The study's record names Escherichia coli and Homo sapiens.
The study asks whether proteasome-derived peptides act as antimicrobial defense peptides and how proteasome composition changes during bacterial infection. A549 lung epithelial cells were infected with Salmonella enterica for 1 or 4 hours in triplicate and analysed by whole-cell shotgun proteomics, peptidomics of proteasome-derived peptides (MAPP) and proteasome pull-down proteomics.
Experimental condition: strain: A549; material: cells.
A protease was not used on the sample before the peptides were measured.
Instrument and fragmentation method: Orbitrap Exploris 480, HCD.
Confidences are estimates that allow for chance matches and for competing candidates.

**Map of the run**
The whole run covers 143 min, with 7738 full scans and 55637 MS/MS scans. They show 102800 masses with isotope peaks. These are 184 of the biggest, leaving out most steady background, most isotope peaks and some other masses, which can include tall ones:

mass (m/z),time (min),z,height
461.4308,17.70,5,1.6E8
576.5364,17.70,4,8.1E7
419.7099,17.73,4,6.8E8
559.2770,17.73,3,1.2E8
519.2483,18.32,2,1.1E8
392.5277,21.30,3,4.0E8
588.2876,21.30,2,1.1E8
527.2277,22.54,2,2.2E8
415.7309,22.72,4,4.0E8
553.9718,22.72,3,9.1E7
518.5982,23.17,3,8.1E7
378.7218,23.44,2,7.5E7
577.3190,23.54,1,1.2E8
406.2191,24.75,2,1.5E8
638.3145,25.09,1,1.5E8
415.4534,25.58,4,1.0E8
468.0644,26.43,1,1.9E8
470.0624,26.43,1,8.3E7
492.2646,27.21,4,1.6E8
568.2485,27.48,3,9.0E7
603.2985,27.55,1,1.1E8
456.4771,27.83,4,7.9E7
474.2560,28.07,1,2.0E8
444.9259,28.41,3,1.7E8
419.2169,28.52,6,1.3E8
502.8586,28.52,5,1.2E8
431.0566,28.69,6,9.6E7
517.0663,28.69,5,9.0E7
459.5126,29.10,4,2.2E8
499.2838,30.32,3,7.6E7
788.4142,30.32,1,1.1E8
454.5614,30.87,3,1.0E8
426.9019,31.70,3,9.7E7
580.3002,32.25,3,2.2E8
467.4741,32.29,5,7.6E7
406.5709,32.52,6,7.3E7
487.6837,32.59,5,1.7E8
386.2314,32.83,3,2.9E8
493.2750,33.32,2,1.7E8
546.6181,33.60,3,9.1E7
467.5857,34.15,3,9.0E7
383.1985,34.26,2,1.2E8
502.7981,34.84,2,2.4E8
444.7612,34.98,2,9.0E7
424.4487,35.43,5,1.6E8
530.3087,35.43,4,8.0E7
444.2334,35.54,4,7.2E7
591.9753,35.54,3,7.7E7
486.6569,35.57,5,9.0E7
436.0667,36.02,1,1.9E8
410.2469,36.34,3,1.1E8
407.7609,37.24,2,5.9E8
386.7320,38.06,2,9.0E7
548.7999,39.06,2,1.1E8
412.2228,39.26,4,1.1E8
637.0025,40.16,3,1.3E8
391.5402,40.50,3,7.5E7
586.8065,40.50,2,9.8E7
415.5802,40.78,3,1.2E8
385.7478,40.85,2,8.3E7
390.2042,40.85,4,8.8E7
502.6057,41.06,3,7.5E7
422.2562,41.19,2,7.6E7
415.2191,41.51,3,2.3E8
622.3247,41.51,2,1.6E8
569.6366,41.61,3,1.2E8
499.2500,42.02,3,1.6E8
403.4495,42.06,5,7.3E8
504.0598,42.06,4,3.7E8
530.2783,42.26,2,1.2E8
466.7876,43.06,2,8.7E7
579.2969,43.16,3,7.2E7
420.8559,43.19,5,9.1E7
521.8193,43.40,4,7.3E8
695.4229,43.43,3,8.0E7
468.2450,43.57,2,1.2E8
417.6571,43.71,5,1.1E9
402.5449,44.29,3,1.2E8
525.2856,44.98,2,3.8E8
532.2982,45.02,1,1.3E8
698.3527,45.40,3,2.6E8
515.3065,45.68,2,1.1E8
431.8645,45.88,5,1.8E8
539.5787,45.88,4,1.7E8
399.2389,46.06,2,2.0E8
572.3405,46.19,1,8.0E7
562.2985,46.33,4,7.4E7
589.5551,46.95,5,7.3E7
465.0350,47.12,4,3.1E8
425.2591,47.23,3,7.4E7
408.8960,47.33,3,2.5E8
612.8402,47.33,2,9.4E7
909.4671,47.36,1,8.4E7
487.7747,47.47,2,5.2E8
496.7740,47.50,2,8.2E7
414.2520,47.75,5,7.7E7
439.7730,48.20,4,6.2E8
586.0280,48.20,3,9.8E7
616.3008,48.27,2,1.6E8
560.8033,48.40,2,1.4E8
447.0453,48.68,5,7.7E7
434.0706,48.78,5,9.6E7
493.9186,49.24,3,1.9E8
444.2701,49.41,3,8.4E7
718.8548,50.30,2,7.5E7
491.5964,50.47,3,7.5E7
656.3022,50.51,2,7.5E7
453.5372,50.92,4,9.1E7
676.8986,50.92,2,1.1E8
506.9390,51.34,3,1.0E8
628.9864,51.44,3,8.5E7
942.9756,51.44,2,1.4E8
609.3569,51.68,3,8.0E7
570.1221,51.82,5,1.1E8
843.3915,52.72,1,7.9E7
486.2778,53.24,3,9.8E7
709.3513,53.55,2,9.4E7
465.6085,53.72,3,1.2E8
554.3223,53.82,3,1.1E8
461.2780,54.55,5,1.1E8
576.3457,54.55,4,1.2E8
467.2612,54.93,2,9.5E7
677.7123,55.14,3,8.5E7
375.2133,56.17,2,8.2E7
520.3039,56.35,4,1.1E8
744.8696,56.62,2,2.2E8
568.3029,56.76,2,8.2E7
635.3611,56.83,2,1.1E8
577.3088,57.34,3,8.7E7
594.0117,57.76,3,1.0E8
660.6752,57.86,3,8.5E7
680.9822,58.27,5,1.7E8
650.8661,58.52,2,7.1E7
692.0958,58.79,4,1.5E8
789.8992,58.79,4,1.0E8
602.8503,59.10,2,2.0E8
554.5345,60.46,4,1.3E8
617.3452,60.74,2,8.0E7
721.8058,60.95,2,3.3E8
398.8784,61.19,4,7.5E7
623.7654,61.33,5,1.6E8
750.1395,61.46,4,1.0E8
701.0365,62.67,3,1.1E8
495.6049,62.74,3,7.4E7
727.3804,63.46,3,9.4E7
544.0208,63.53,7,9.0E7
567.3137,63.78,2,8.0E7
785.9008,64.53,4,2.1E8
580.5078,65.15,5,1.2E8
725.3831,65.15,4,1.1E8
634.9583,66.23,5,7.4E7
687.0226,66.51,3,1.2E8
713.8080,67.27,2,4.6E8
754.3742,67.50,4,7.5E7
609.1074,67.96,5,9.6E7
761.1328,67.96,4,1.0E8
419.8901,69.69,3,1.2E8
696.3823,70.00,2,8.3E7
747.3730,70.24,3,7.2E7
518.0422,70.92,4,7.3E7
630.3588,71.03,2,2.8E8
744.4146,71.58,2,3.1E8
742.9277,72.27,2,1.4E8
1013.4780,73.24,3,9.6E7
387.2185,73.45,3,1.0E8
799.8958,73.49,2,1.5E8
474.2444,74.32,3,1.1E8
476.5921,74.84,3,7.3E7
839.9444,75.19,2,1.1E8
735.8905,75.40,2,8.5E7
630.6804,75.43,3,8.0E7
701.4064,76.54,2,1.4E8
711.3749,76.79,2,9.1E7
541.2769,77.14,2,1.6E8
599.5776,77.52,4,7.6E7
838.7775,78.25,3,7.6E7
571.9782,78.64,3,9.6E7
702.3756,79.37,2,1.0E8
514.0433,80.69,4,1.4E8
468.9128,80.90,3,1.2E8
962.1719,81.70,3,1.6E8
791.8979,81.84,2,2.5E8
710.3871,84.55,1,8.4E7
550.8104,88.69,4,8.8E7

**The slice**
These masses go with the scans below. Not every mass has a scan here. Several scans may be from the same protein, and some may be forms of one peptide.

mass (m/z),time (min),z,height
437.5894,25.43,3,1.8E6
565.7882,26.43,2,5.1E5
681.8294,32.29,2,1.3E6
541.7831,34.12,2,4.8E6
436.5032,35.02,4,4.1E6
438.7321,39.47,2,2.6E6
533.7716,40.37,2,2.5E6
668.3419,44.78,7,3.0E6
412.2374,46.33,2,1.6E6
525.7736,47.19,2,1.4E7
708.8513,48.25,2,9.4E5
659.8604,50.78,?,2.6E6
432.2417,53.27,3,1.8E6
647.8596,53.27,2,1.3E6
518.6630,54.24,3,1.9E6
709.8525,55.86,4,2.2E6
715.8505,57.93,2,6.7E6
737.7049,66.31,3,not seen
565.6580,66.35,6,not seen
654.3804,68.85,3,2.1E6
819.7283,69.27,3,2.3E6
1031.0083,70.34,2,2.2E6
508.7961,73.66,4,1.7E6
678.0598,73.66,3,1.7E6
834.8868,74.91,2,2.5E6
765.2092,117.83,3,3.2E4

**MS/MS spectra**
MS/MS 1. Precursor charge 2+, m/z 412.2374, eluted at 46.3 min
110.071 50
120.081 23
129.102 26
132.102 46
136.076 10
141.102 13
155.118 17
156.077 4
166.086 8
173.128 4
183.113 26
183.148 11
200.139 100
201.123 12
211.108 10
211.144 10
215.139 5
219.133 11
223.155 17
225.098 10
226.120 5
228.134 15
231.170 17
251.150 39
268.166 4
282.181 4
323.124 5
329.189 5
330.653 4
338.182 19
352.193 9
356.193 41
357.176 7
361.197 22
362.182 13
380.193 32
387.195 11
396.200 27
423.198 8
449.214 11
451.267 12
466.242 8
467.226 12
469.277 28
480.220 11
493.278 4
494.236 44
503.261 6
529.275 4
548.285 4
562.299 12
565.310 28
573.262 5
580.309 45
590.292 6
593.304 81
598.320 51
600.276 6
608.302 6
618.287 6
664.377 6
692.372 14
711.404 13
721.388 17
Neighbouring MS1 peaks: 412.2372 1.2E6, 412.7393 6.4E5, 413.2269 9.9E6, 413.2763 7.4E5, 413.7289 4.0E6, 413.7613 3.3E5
Annotation: 132.10 y1 +I, 231.17 y2 +V, 251.15 b2 +HI, 423.20 b4 +GD, 494.24 b5 +A, 593.30 b6 +V, 692.37 b7 +V, 223.16 a2, 466.24 a5, 565.31 a6, 664.38 a7, 357.18 int IGDA, 110.07 immonium H
Top candidate: HIGDAVVI
Probability: 0.95
Protein: Proliferating cell nuclear antigen (PCNA, P12004)

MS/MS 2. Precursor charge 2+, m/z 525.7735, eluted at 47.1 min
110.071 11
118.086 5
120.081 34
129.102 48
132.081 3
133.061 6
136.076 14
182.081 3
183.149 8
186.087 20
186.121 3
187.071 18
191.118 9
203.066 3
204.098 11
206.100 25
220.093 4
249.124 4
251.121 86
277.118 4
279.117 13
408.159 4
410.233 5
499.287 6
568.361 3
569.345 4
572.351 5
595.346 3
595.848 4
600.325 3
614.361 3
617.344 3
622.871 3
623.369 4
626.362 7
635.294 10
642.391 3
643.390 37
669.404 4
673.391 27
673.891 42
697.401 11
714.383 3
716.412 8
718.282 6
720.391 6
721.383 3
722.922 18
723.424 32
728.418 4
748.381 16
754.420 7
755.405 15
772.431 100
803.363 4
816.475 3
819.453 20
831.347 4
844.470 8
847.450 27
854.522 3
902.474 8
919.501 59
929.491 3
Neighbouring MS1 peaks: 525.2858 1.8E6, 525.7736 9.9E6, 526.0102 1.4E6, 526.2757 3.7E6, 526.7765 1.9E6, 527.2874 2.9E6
Annotation: 204.10 y2 +QG, 572.35 y5 +RLV, 643.39 y6 +A, 772.43 y7 +E, 919.50 y8 +F, 279.12 b2 +MF, 408.16 b3 +E, 635.29 b5 +AR, 748.38 b6 +L, 847.45 b7 +V, 186.09 y2-H2O, 187.07 y2-NH3, 626.36 y6-NH3, 754.42 y7-H2O, 755.41 y7-NH3, 902.47 y8-NH3, 251.12 a2, 720.39 a6, 819.45 a7, 249.12 int FE-CO, 277.12 int FE, 120.08 immonium F
Top candidate: MFEARLVQG
Probability: 0.99
Protein: Proliferating cell nuclear antigen (PCNA, P12004)

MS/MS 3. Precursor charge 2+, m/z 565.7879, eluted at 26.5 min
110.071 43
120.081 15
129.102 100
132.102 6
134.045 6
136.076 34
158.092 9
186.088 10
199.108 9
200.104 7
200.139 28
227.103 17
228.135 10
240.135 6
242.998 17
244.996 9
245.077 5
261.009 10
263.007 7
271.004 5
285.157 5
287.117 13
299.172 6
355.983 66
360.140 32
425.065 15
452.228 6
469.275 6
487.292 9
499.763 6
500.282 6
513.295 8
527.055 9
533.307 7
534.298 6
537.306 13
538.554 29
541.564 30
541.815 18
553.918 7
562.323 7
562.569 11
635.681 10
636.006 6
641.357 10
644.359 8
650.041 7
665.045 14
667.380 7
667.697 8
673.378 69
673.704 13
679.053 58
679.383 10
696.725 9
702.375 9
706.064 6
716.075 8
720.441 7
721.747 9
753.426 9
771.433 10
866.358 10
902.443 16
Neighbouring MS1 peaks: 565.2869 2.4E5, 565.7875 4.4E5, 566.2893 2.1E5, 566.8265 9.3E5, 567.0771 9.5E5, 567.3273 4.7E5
Annotation: 134.05 y1 +D, 360.14 y3 +PE, 186.09 b2 +NA, 285.16 b3 +V, 500.28 b5 +KS, 771.43 b8 +LGT, 245.08 y2-H2O, 499.76 y10-H2O++, 753.43 b8-H2O, 158.09 a2
Top candidate: NAVKSLGTPED
Probability: 0.90
Protein: Ethylmalonyl-CoA decarboxylase (ECHDC1, Q9NTX5)

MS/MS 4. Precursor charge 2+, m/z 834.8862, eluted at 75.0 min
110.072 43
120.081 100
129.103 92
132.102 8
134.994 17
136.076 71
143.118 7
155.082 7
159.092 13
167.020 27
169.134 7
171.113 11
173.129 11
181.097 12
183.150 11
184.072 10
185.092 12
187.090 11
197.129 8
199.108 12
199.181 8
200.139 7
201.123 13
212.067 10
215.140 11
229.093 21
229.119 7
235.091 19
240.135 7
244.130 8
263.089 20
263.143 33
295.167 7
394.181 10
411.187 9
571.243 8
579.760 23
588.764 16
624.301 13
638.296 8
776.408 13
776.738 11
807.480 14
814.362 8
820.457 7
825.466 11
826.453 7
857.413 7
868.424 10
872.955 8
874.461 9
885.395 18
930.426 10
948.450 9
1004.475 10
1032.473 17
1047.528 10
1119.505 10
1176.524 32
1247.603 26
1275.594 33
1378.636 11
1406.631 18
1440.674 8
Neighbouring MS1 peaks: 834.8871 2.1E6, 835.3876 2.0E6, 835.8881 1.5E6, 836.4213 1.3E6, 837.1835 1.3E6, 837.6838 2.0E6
Annotation: 132.10 y1 +L, 263.14 y2 +M, 394.18 y3 +M, 1440.67 y13, 229.09 b2 +NN, 814.36 b7, 885.40 b8 +A, 1032.47 b9 +F, 1119.51 b10 +S, 1176.52 b11 +G, 588.76 b11++, 1275.59 b12 +V, 638.30 b12++, 1406.63 b13 +M, 212.07 b2-NH3, 579.76 b11-H2O++, 1004.48 a9, 1247.60 a12, 1378.64 a13, 244.13 int SGV, 120.08 immonium F
Top candidate: NNPSRMNAFSGVMML
Probability: 0.99
Protein: Ethylmalonyl-CoA decarboxylase (ECHDC1, Q9NTX5)

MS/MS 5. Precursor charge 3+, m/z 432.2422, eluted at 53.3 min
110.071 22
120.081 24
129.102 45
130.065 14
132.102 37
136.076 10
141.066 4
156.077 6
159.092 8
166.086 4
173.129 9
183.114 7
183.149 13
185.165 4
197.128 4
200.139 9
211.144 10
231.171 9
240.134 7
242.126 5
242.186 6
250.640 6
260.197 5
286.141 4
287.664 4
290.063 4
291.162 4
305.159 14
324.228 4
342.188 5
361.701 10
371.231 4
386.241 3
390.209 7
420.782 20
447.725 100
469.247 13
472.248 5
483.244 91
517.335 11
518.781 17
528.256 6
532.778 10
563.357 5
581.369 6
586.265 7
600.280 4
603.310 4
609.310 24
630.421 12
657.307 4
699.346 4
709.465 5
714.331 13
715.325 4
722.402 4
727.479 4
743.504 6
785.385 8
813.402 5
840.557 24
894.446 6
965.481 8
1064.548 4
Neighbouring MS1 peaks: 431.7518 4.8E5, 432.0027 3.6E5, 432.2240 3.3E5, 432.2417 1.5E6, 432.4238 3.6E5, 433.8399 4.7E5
Against scan 1, the neutral mass is about 471.24 Da heavier. Shared peaks include scan 1's y1 and y2. Shifted by that mass: scan 1's b2 to 722.40 (b6 here), b4 to 894.45 (b8 here), b5 to 965.48 (b9 here), b6 to 1064.55 (b10 here).
Annotation: 132.10 y1 +I, 231.17 y2 +V, 472.25 b4, 609.31 b5 +H, 305.16 b5++, 722.40 b6 +I, 361.70 b6++, 390.21 b7++ +G, 894.45 b8 +D, 447.73 b8++, 965.48 b9 +A, 483.24 b9++, 1064.55 b10 +V, 532.78 b10++, 286.14 int IGD, 110.07 immonium H
Top candidate: RDLSHIGDAVVI
Probability: 0.99
Protein: Proliferating cell nuclear antigen (PCNA, P12004)

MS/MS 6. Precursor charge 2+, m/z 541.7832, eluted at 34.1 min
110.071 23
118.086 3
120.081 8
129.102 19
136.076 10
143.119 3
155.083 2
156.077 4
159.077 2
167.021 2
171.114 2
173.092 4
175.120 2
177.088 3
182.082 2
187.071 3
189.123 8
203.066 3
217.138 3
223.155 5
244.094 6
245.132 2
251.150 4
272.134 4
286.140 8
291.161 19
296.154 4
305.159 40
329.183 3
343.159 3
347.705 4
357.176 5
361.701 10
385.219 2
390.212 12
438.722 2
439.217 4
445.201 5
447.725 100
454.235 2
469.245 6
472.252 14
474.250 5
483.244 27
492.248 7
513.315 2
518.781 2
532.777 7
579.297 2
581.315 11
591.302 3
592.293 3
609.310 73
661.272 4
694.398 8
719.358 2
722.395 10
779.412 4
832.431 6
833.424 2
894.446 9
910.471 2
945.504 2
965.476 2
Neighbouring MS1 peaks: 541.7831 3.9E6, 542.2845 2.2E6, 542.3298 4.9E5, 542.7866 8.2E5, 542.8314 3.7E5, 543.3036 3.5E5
Relative to scan 5, this peptide measures about 212.15 Da lighter. The peaks in common include scan 5's b5++, b6, b6++, b7++, b8, b8++, b9 and b9++.
Annotation: 118.09 y1 +V, 189.12 y2 +A, 272.13 b2 +RD, 385.22 b3 +L, 472.25 b4 +S, 609.31 b5 +H, 305.16 b5++, 722.40 b6 +I, 361.70 b6++, 779.41 b7 +G, 390.21 b7++, 894.45 b8 +D, 447.73 b8++, 965.48 b9 +A, 483.24 b9++, 171.11 y2-H2O, 286.14 y3-H2O, 343.16 y4-H2O, 591.30 b5-H2O, 296.15 b5-H2O++, 438.72 b8-H2O++, 439.22 b8-NH3++, 581.32 a5, 694.40 a6, 532.78 parent-H2O++, 159.08 int DA-CO, 187.07 int DA, 223.16 int HI-CO, 244.09 int GDA, 251.15 int HI, 357.18 int IGDA, 110.07 immonium H
Top candidate: RDLSHIGDAV
Probability: 0.99
Protein: Proliferating cell nuclear antigen (PCNA, P12004)

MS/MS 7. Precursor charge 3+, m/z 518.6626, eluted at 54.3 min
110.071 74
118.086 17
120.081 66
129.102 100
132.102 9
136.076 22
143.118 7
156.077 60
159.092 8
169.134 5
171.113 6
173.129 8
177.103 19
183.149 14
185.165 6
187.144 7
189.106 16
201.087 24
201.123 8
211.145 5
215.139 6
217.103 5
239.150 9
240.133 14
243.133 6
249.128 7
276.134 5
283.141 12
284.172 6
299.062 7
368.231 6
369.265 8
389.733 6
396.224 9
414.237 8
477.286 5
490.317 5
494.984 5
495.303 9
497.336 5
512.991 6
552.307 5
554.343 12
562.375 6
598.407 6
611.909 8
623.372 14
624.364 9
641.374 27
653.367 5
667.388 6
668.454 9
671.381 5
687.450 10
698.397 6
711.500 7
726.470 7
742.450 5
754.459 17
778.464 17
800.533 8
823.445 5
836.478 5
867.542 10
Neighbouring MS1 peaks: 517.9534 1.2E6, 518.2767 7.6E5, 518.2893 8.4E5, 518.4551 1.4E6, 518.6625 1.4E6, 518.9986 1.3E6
Annotation: 687.45 y6, 800.53 y7 +L, 369.27 b3 +RLV, 554.34 b5 +QG, 641.37 b6 +S, 754.46 b7 +I, 867.54 b8 +L, 562.38 b10++ +KK, 611.91 b11++ +V, 668.45 b12++ +L, 201.09 y2-H2O, 623.37 b6-H2O, 624.36 b6-NH3, 726.47 a7, 512.99 parent-NH3+++
Top candidate: RLVQGSILKKVLEA
Probability: 0.99
Protein: Proliferating cell nuclear antigen (PCNA, P12004)

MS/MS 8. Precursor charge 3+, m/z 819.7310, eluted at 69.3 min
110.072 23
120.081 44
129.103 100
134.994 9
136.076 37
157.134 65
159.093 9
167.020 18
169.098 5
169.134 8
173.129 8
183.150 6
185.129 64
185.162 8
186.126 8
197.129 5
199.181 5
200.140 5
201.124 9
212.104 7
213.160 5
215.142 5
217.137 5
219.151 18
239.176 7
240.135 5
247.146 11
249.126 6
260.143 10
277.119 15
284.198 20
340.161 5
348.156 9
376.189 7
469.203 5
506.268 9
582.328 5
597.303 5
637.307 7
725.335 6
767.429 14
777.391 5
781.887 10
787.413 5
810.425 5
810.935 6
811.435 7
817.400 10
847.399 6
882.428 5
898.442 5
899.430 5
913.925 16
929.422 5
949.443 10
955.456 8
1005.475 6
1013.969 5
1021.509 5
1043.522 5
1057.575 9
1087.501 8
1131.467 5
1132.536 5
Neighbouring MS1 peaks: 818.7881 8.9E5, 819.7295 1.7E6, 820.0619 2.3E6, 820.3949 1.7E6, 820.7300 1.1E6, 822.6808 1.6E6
Annotation: 506.27 y4, 637.31 y5 +M, 929.42 y7 +YE, 1131.47 y9 +SD, 913.93 y15++, 949.44 y16++ +A, 1013.97 y17++ +E, 1087.50 y18++ +F, 725.34 y18+++, 185.13 b2 +AL, 284.20 b3 +V, 157.13 a2, 340.16 int PNQ, 348.16 int FEA, 376.19 int VFE, 597.30 int PNQEK, 120.08 immonium F, 136.08 immonium Y
Top candidate: ALVFEAPNQEKVSDYEMKLMD
Probability: 0.90
Protein: Proliferating cell nuclear antigen (PCNA, P12004)

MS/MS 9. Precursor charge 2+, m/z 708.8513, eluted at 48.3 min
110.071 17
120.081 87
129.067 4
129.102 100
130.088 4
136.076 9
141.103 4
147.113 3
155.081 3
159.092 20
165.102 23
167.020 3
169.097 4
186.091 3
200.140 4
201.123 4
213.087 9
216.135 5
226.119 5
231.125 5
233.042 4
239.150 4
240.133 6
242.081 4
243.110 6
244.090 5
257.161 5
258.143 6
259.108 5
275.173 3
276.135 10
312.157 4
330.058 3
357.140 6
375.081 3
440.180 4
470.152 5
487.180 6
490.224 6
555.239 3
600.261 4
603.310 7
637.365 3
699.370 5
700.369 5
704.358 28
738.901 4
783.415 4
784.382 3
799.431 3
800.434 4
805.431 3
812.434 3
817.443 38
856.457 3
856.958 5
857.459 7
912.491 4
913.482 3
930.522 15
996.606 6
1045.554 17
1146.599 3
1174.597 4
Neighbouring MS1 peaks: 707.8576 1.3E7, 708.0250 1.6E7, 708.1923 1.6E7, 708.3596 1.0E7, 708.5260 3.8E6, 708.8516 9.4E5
Annotation: 490.22 y4, 603.31 y5 +L, 704.36 y6 +T, 817.44 y7 +I, 930.52 y8 +I, 1045.55 y9 +D, 1174.60 y10 +E, 129.07 b2 +AG, 243.11 b3 +N, 487.18 b5 +ED, 600.26 b6 +I, 799.43 y7-H2O, 470.15 b5-NH3
Top candidate: AGNEDIITLRAED
Probability: 0.99
Protein: Proliferating cell nuclear antigen (PCNA, P12004)

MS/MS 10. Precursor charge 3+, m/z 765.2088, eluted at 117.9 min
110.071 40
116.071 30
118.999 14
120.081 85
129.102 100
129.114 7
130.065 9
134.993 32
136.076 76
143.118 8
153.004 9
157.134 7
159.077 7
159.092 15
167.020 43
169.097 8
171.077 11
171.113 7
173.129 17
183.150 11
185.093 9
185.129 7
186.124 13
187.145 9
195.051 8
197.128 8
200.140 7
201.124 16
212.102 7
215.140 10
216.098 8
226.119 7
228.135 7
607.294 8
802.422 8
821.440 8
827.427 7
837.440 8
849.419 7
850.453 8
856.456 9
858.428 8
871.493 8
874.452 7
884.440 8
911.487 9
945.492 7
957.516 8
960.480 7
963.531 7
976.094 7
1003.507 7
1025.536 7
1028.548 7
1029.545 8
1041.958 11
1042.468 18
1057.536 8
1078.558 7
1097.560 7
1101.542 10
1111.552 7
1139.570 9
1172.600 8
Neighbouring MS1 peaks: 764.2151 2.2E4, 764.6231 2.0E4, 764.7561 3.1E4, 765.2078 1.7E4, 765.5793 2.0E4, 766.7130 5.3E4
Annotation: none made
Top candidate: unassigned

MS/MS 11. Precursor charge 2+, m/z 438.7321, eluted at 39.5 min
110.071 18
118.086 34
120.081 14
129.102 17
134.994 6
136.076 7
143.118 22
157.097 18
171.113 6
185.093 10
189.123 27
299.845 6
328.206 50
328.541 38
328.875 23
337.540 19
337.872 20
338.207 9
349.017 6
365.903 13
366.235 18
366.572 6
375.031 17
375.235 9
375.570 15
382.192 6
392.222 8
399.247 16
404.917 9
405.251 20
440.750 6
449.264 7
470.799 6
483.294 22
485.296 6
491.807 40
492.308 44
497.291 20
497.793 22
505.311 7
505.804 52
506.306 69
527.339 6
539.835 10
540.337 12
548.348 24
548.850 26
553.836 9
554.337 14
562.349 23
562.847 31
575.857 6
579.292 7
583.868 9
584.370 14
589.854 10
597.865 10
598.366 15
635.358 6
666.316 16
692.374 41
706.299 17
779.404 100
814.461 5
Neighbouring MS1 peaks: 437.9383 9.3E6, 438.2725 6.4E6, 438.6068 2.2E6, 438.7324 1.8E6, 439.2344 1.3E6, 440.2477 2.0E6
Annotation: 506.31 y4, 635.36 y5 +E, 692.37 y6 +G, 779.40 y7 +S, 185.09 b2 +PS, 157.10 a2, 120.08 immonium F
Top candidate: PSGEFARI
Probability: 0.98
Protein: Proliferating cell nuclear antigen (PCNA, P12004)

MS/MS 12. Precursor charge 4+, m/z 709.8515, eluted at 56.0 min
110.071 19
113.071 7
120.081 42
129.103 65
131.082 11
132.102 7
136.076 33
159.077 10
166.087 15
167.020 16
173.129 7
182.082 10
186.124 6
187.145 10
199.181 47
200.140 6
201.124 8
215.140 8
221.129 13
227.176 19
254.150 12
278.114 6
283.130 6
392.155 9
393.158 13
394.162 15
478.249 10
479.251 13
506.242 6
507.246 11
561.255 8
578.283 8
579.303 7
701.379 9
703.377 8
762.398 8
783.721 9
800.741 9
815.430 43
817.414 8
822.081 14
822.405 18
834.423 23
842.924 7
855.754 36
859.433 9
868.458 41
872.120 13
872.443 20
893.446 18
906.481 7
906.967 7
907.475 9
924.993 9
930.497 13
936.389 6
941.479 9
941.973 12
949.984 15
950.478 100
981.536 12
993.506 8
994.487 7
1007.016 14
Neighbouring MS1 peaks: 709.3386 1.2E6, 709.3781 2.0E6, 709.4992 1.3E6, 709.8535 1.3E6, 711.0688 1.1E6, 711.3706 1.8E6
Annotation: none made
Top candidate: not identified

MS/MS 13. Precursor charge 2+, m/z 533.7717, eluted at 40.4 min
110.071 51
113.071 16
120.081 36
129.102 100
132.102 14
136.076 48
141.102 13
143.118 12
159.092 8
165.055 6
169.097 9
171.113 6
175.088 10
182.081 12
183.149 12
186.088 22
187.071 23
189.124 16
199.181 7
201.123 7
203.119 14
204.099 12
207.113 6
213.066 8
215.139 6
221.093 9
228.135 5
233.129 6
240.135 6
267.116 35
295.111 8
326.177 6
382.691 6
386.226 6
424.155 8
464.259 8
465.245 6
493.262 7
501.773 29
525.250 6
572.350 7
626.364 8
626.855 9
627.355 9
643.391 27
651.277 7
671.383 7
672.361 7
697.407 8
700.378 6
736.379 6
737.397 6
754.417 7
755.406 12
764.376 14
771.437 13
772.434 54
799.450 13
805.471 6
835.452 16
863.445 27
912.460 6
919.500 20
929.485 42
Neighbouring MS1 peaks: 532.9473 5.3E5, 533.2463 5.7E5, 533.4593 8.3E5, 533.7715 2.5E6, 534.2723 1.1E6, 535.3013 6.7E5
Compared with scan 2, this peptide measures about 16.00 Da heavier. Recurring here: scan 2's y2, y5, y6, y7 and y8. Moved by the same mass: scan 2's b2 to 295.11, b3 to 424.16, b6 to 764.38, b7 to 863.45.
Annotation: 204.10 y2 +QG, 572.35 y5 +RLV, 643.39 y6 +A, 772.43 y7 +E, 919.50 y8 +F, 295.11 b2 +M(ox)F, 424.16 b3 +E, 764.38 b6 +ARL, 382.69 b6++, 863.45 b7 +V, 186.09 y2-H2O, 187.07 y2-NH3, 626.36 y6-NH3, 754.42 y7-H2O, 755.41 y7-NH3, 700.38 b6-CH4SO, 799.45 b7-CH4SO, 267.12 a2, 736.38 a6, 835.45 a7, 501.77 parent-CH4SO++, 120.08 immonium F
Top candidate: M(ox)FEARLVQG
Probability: 0.99
Protein: Proliferating cell nuclear antigen (PCNA, P12004)

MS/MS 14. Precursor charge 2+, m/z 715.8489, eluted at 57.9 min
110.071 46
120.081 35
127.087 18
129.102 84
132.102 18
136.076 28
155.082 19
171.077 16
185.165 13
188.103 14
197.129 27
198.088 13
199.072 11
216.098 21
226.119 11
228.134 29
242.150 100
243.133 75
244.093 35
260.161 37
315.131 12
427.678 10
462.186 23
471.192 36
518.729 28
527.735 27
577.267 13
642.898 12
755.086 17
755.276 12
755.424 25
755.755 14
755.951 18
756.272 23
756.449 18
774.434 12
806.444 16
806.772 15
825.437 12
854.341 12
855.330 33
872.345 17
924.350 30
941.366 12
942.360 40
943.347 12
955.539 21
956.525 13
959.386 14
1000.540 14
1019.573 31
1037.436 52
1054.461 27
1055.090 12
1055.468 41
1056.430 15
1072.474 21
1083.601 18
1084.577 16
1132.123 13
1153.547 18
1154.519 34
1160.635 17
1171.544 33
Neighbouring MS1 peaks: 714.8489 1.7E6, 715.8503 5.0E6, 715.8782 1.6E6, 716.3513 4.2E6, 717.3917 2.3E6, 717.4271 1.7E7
Annotation: 132.10 y1 +L, 260.16 y2 +Q, 1084.58 y10, 216.10 b2 +QS, 959.39 b9, 1072.47 b10 +L, 1171.54 b11 +V, 242.15 y2-H2O, 243.13 y2-NH3, 198.09 b2-H2O, 199.07 b2-NH3, 755.28 b7-H2O, 756.27 b7-NH3, 854.34 b8-H2O, 855.33 b8-NH3, 427.68 b8-H2O++, 942.36 b9-NH3, 471.19 b9-H2O++, 1054.46 b10-H2O, 527.74 b10-H2O++, 1154.52 b11-NH3, 577.27 b11-H2O++, 188.10 a2, 228.13 int VQ, 110.07 immonium H
Top candidate: QSMDSSHVSLVQL
Probability: 0.99
Protein: Proliferating cell nuclear antigen (PCNA, P12004)

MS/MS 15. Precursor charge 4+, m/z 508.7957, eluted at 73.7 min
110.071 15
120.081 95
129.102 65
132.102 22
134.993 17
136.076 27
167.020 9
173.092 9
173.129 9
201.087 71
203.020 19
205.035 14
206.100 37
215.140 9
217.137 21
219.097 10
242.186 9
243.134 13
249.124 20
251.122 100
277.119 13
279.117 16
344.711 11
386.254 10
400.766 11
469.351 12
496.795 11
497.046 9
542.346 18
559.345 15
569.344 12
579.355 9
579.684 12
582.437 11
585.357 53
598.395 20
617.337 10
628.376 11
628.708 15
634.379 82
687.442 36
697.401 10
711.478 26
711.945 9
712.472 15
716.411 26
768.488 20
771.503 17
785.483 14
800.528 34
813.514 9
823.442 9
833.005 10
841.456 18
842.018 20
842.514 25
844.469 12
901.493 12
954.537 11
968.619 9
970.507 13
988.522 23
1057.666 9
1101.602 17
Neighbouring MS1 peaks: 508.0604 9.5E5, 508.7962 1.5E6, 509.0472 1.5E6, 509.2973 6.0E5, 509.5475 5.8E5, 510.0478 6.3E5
Annotation: 219.10 y2 +EA, 559.35 y5 +KVL, 687.44 y6 +K, 800.53 y7 +L, 400.77 y7++, 1057.67 y10 +GSI, 542.35 y15+++, 585.36 y16+++ +E, 634.38 y17+++ +F, 279.12 b2 +MF, 201.09 y2-H2O, 768.49 y14-H2O++, 251.12 a2, 215.14 int LE-CO, 242.19 int LK, 243.13 int LE, 249.12 int FE-CO, 277.12 int FE, 469.35 int LKKV, 120.08 immonium F
Top candidate: MFEARLVQGSILKKVLEA
Probability: 0.90
Protein: Proliferating cell nuclear antigen (PCNA, P12004)

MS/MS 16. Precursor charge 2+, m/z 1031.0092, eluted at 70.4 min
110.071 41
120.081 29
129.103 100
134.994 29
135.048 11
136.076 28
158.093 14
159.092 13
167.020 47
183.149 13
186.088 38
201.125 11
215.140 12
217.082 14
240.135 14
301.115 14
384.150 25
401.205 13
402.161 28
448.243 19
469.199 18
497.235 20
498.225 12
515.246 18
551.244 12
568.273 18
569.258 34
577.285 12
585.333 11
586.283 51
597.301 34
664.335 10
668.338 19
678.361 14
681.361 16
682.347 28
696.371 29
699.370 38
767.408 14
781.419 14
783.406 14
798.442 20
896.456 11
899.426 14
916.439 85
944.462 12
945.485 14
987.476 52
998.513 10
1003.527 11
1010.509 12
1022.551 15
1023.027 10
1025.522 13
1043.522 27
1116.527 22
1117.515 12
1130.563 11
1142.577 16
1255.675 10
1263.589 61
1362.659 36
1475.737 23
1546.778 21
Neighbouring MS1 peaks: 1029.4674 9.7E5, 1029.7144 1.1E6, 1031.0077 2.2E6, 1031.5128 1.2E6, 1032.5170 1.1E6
Annotation: 448.24 y4, 577.29 y5 +E, 916.44 y8 +PNQ, 987.48 y9 +A, 1116.53 y10 +E, 1263.59 y11 +F, 1362.66 y12 +V, 1475.74 y13 +L, 1546.78 y14 +A, 186.09 b2 +NA, 301.12 b3 +D, 402.16 b4 +T, 515.25 b5 +L, 586.28 b6 +A, 699.37 b7 +L, 798.44 b8 +V, 384.15 b4-H2O, 497.24 b5-H2O, 498.23 b5-NH3, 568.27 b6-H2O, 569.26 b6-NH3, 681.36 b7-H2O, 682.35 b7-NH3, 781.42 b8-NH3, 158.09 a2, 215.14 int TL, 217.08 int DT, 401.21 int ADTL, 597.30 int PNQEK, 696.37 int PNQEKV, 120.08 immonium F
Top candidate: NADTLALVFEAPNQEKVSD
Probability: 0.99
Protein: Proliferating cell nuclear antigen (PCNA, P12004)

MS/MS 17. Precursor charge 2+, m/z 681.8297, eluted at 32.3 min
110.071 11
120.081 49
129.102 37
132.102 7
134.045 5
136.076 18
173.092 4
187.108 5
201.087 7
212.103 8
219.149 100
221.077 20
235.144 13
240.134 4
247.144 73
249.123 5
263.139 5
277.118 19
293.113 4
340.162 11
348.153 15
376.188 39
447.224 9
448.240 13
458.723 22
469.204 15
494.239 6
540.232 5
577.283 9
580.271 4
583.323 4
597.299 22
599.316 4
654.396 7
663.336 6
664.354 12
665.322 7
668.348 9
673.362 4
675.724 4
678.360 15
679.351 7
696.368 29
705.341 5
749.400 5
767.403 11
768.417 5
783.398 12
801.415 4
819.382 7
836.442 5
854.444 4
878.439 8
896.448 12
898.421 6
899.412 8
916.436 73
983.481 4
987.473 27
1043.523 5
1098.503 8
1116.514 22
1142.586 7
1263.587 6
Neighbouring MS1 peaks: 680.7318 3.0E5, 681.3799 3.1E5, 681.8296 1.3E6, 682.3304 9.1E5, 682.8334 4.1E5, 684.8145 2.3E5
Relative to scan 16, the neutral mass is about 698.36 Da lighter. Shared peaks include scan 16's y4, y5, y8, y9, y10 and y11.
Annotation: 134.05 y1 +D, 221.08 y2 +S, 448.24 y4 +KV, 577.28 y5 +E, 705.34 y6 +Q, 819.38 y7 +N, 916.44 y8 +P, 458.72 y8++, 987.47 y9 +A, 494.24 y9++, 1116.51 y10 +E, 1263.59 y11 +F, 247.14 b2 +VF, 376.19 b3 +E, 447.22 b4 +A, 1043.52 b9, 1142.59 b10 +V, 898.42 y8-H2O, 899.41 y8-NH3, 1098.50 y10-H2O, 219.15 a2, 173.09 int EA-CO, 187.11 int VS, 201.09 int EA, 212.10 int PN, 249.12 int FE-CO, 277.12 int FE, 340.16 int PNQ, 348.15 int FEA, 469.20 int PNQE, 597.30 int PNQEK, 696.37 int PNQEKV, 120.08 immonium F
Top candidate: VFEAPNQEKVSD
Probability: 0.99
Protein: Proliferating cell nuclear antigen (PCNA, P12004)

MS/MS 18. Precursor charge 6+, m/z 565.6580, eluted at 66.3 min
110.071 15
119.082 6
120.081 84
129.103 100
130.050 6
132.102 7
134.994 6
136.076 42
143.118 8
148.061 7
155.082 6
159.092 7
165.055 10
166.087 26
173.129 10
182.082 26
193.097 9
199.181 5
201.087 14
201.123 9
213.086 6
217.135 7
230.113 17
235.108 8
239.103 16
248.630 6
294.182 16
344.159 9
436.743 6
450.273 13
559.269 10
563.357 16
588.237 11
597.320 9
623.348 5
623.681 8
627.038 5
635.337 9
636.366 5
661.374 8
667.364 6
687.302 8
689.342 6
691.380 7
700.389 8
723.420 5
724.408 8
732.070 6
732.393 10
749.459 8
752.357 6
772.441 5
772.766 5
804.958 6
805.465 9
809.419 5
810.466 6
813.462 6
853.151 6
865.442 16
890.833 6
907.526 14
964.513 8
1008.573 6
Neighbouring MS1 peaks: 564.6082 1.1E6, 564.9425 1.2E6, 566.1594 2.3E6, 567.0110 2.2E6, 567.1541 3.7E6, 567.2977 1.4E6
Annotation: none made
Top candidate: no peptide assigned

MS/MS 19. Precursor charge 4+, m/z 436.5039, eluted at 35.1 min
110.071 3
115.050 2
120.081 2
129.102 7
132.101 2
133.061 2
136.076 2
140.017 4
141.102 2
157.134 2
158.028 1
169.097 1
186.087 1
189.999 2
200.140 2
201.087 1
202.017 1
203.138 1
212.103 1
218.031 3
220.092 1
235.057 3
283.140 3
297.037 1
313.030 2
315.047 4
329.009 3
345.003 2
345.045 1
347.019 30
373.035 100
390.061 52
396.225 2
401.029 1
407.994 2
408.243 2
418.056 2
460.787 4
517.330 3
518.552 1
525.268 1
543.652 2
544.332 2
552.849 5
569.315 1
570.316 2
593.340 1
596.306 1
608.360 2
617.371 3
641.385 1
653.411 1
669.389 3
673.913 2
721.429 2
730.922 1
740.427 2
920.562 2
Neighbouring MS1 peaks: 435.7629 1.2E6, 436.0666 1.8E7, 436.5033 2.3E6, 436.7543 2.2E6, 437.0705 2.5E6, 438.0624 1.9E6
Annotation: 593.34 y5, 721.43 y6 +K, 920.56 y8 +AK, 460.79 y8++, 517.33 y9++ +I, 552.85 y10++ +A, 617.37 y11++ +E, 673.91 y12++ +L, 730.92 y13++ +N, 543.65 y15+++ +PA, 407.99 y15++++, 115.05 b2 +GG, 212.10 b3 +P, 283.14 b4 +A, 129.10 y1-H2O, 544.33 y10-NH3++, 608.36 y11-H2O++, 120.08 immonium F, 408.24 y15++++ isotope
Top candidate: GGPANLEAIAKKGKFNK
Probability: 0.90
Protein: Ethylmalonyl-CoA decarboxylase (ECHDC1, Q9NTX5)

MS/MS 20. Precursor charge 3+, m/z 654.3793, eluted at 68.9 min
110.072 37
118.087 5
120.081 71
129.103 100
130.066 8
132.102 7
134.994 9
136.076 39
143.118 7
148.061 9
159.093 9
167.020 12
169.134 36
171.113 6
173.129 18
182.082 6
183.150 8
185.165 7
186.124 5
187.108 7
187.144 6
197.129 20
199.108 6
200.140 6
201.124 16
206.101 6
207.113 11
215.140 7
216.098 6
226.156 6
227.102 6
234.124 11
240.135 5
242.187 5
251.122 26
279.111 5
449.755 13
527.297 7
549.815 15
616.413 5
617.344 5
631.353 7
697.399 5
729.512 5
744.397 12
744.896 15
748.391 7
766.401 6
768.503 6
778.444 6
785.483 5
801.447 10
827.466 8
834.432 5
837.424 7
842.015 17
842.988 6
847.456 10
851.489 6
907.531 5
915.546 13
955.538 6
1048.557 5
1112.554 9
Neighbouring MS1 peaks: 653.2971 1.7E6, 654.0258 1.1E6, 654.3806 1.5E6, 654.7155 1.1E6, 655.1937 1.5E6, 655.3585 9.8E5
Relative to scan 15, this peptide measures about 71.04 Da lighter. Shared peaks include scan 15's b2. Shifted by that mass: that scan's y2 to 148.06 (y1 here), y6 to 616.41 (y5 here).
Annotation: 148.06 y1 +E, 616.41 y5, 842.02 y15++, 915.55 y16++ +F, 279.11 b2 +MF, 748.39 b6, 847.46 b7 +V, 907.53 b16++, 251.12 a2, 120.08 immonium F
Top candidate: MFEARLVQGSILKKVLE
Probability: 0.75
Alternatives: something else - 0.25
Protein: Proliferating cell nuclear antigen (PCNA, P12004), if the peptide is right

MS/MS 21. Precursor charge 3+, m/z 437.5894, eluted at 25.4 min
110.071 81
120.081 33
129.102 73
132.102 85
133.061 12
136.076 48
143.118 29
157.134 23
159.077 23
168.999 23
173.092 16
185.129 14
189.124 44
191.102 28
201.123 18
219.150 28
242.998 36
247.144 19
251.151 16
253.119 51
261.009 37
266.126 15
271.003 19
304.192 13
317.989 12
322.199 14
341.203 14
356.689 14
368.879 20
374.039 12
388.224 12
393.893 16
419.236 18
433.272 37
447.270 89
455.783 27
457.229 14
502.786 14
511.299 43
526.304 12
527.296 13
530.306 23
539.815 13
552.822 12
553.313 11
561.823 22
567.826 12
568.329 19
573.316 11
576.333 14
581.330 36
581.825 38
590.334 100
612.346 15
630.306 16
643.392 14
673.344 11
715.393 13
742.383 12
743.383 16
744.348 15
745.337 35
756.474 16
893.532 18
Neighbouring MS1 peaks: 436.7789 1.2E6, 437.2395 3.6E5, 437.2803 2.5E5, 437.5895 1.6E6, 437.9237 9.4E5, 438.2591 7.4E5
Annotation: 132.10 y1 +L, 189.12 y2 +G, 530.31 b5, 643.39 b6 +L, 322.20 b6++, 756.47 b7 +L, 893.53 b8 +H, 447.27 b8++, 511.30 b9++ +Q, 561.82 b10++ +T, 590.33 b11++ +G, 502.79 b9-NH3++, 552.82 b10-H2O++, 553.31 b10-NH3++, 581.33 b11-H2O++, 581.83 b11-NH3++, 110.07 immonium H
Top candidate: SGRTKLLHQTGL
Probability: 0.99
Protein: Ethylmalonyl-CoA decarboxylase (ECHDC1, Q9NTX5)

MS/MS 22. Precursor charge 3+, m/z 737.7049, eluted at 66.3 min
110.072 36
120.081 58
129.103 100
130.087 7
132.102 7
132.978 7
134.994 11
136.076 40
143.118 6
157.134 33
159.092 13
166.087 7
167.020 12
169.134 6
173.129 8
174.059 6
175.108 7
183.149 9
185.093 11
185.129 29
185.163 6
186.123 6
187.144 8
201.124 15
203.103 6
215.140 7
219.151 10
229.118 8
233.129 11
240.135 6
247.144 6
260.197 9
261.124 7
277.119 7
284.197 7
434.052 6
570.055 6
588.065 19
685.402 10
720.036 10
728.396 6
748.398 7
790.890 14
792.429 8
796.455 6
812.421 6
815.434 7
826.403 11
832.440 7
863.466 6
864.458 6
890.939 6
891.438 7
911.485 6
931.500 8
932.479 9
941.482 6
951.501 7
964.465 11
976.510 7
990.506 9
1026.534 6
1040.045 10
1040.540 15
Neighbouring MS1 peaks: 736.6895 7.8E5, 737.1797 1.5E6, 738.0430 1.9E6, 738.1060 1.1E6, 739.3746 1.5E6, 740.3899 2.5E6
Relative to scan 8, this peptide measures about 246.08 Da lighter. Shared peaks include that scan's b2 and b3. Moved by the same mass, divided by the ion's charge: that scan's y4 to 260.20 (y2 here), y15++ to 790.89 (y13++ here), y16++ to 826.40 (y14++ here), y17++ to 890.94 (y15++ here), y18++ to 964.47 (y16++ here).
Annotation: 132.10 y1 +L, 260.20 y2 +K, 790.89 y13++, 826.40 y14++ +A, 890.94 y15++ +E, 964.47 y16++ +F, 185.13 b2 +AL, 284.20 b3 +V, 728.40 b7, 157.13 a2, 120.08 immonium F, 136.08 immonium Y, 891.44 y15++ isotope
Top candidate: ALVFEAPNQEKVSDYEMKL
Probability: 0.90
Protein: Proliferating cell nuclear antigen (PCNA, P12004)

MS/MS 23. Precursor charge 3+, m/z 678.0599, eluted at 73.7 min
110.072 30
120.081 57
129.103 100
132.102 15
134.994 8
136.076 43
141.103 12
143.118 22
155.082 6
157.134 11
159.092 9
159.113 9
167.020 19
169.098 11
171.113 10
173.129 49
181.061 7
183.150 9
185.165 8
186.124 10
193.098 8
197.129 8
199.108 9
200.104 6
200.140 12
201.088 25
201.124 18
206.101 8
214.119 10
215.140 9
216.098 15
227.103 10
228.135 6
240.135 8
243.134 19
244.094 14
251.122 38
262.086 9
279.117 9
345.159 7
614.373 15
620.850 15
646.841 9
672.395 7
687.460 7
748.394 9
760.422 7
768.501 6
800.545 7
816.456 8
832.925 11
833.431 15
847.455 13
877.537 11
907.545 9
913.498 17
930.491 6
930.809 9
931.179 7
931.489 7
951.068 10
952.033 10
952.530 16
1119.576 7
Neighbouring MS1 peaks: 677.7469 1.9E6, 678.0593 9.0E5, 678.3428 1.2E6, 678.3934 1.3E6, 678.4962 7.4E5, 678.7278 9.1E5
Relative to scan 7, this peptide measures about 478.19 Da heavier. The peaks in common include scan 7's y7. Shifted by that mass, divided by the ion's charge: scan 7's b3 to 847.46 (b7 here), b6 to 1119.58 (b10 here), b12++ to 907.55 (b16++ here).
Annotation: 800.55 y7, 877.54 y16++, 951.07 y17++ +F, 279.12 b2 +MF, 748.39 b6, 847.46 b7 +V, 1119.58 b10 +QGS, 907.55 b16++, 201.09 y2-H2O, 768.50 y14-H2O++, 251.12 a2, 672.40 parent-NH3+++, 120.08 immonium F
Top candidate: MFEARLVQGSILKKVLEA
Probability: 0.90
Protein: Proliferating cell nuclear antigen (PCNA, P12004)

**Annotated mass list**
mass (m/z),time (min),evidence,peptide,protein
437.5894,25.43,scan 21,SGRTKLLHQTGL,ECHDC1
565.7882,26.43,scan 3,NAVKSLGTPED,ECHDC1
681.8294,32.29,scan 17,VFEAPNQEKVSD,PCNA
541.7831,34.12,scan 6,RDLSHIGDAV,PCNA
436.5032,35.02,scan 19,GGPANLEAIAKKGKFNK,ECHDC1
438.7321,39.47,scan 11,PSGEFARI,PCNA
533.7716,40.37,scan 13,M(ox)FEARLVQG,PCNA
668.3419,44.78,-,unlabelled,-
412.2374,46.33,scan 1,HIGDAVVI,PCNA
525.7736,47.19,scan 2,MFEARLVQG,PCNA
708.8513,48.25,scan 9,AGNEDIITLRAED,PCNA
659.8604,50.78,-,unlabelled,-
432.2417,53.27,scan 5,RDLSHIGDAVVI,PCNA
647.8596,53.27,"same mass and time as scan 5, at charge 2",RDLSHIGDAVVI,PCNA
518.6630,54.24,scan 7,RLVQGSILKKVLEA,PCNA
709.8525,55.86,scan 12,unlabelled,-
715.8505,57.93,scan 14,QSMDSSHVSLVQL,PCNA
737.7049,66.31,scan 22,ALVFEAPNQEKVSDYEMKL,PCNA
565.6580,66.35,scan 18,unlabelled,-
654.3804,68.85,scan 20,MFEARLVQGSILKKVLE (uncertain),"PCNA, if the peptide is right"
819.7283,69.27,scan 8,ALVFEAPNQEKVSDYEMKLMD,PCNA
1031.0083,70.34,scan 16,NADTLALVFEAPNQEKVSD,PCNA
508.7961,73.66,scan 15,MFEARLVQGSILKKVLEA,PCNA
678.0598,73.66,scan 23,MFEARLVQGSILKKVLEA,PCNA
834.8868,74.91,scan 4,NNPSRMNAFSGVMML,ECHDC1
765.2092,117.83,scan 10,unlabelled,-

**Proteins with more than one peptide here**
- Scans 1, 2, 5, 6, 7, 8, 9, 11, 13, 14, 15, 16, 17, 22 and 23: 13 peptides of Proliferating cell nuclear antigen (PCNA, P12004). These scans cover residues 1-18, 38-50, 82-120, 140-147 and 149-160 of its 261 residues. Scan 20 may belong here too.
- Scans 3, 4, 19 and 21: 4 peptides of Ethylmalonyl-CoA decarboxylase (ECHDC1, Q9NTX5). These scans cover residues 18-29, 70-84, 118-128 and 291-307 of its 307 residues.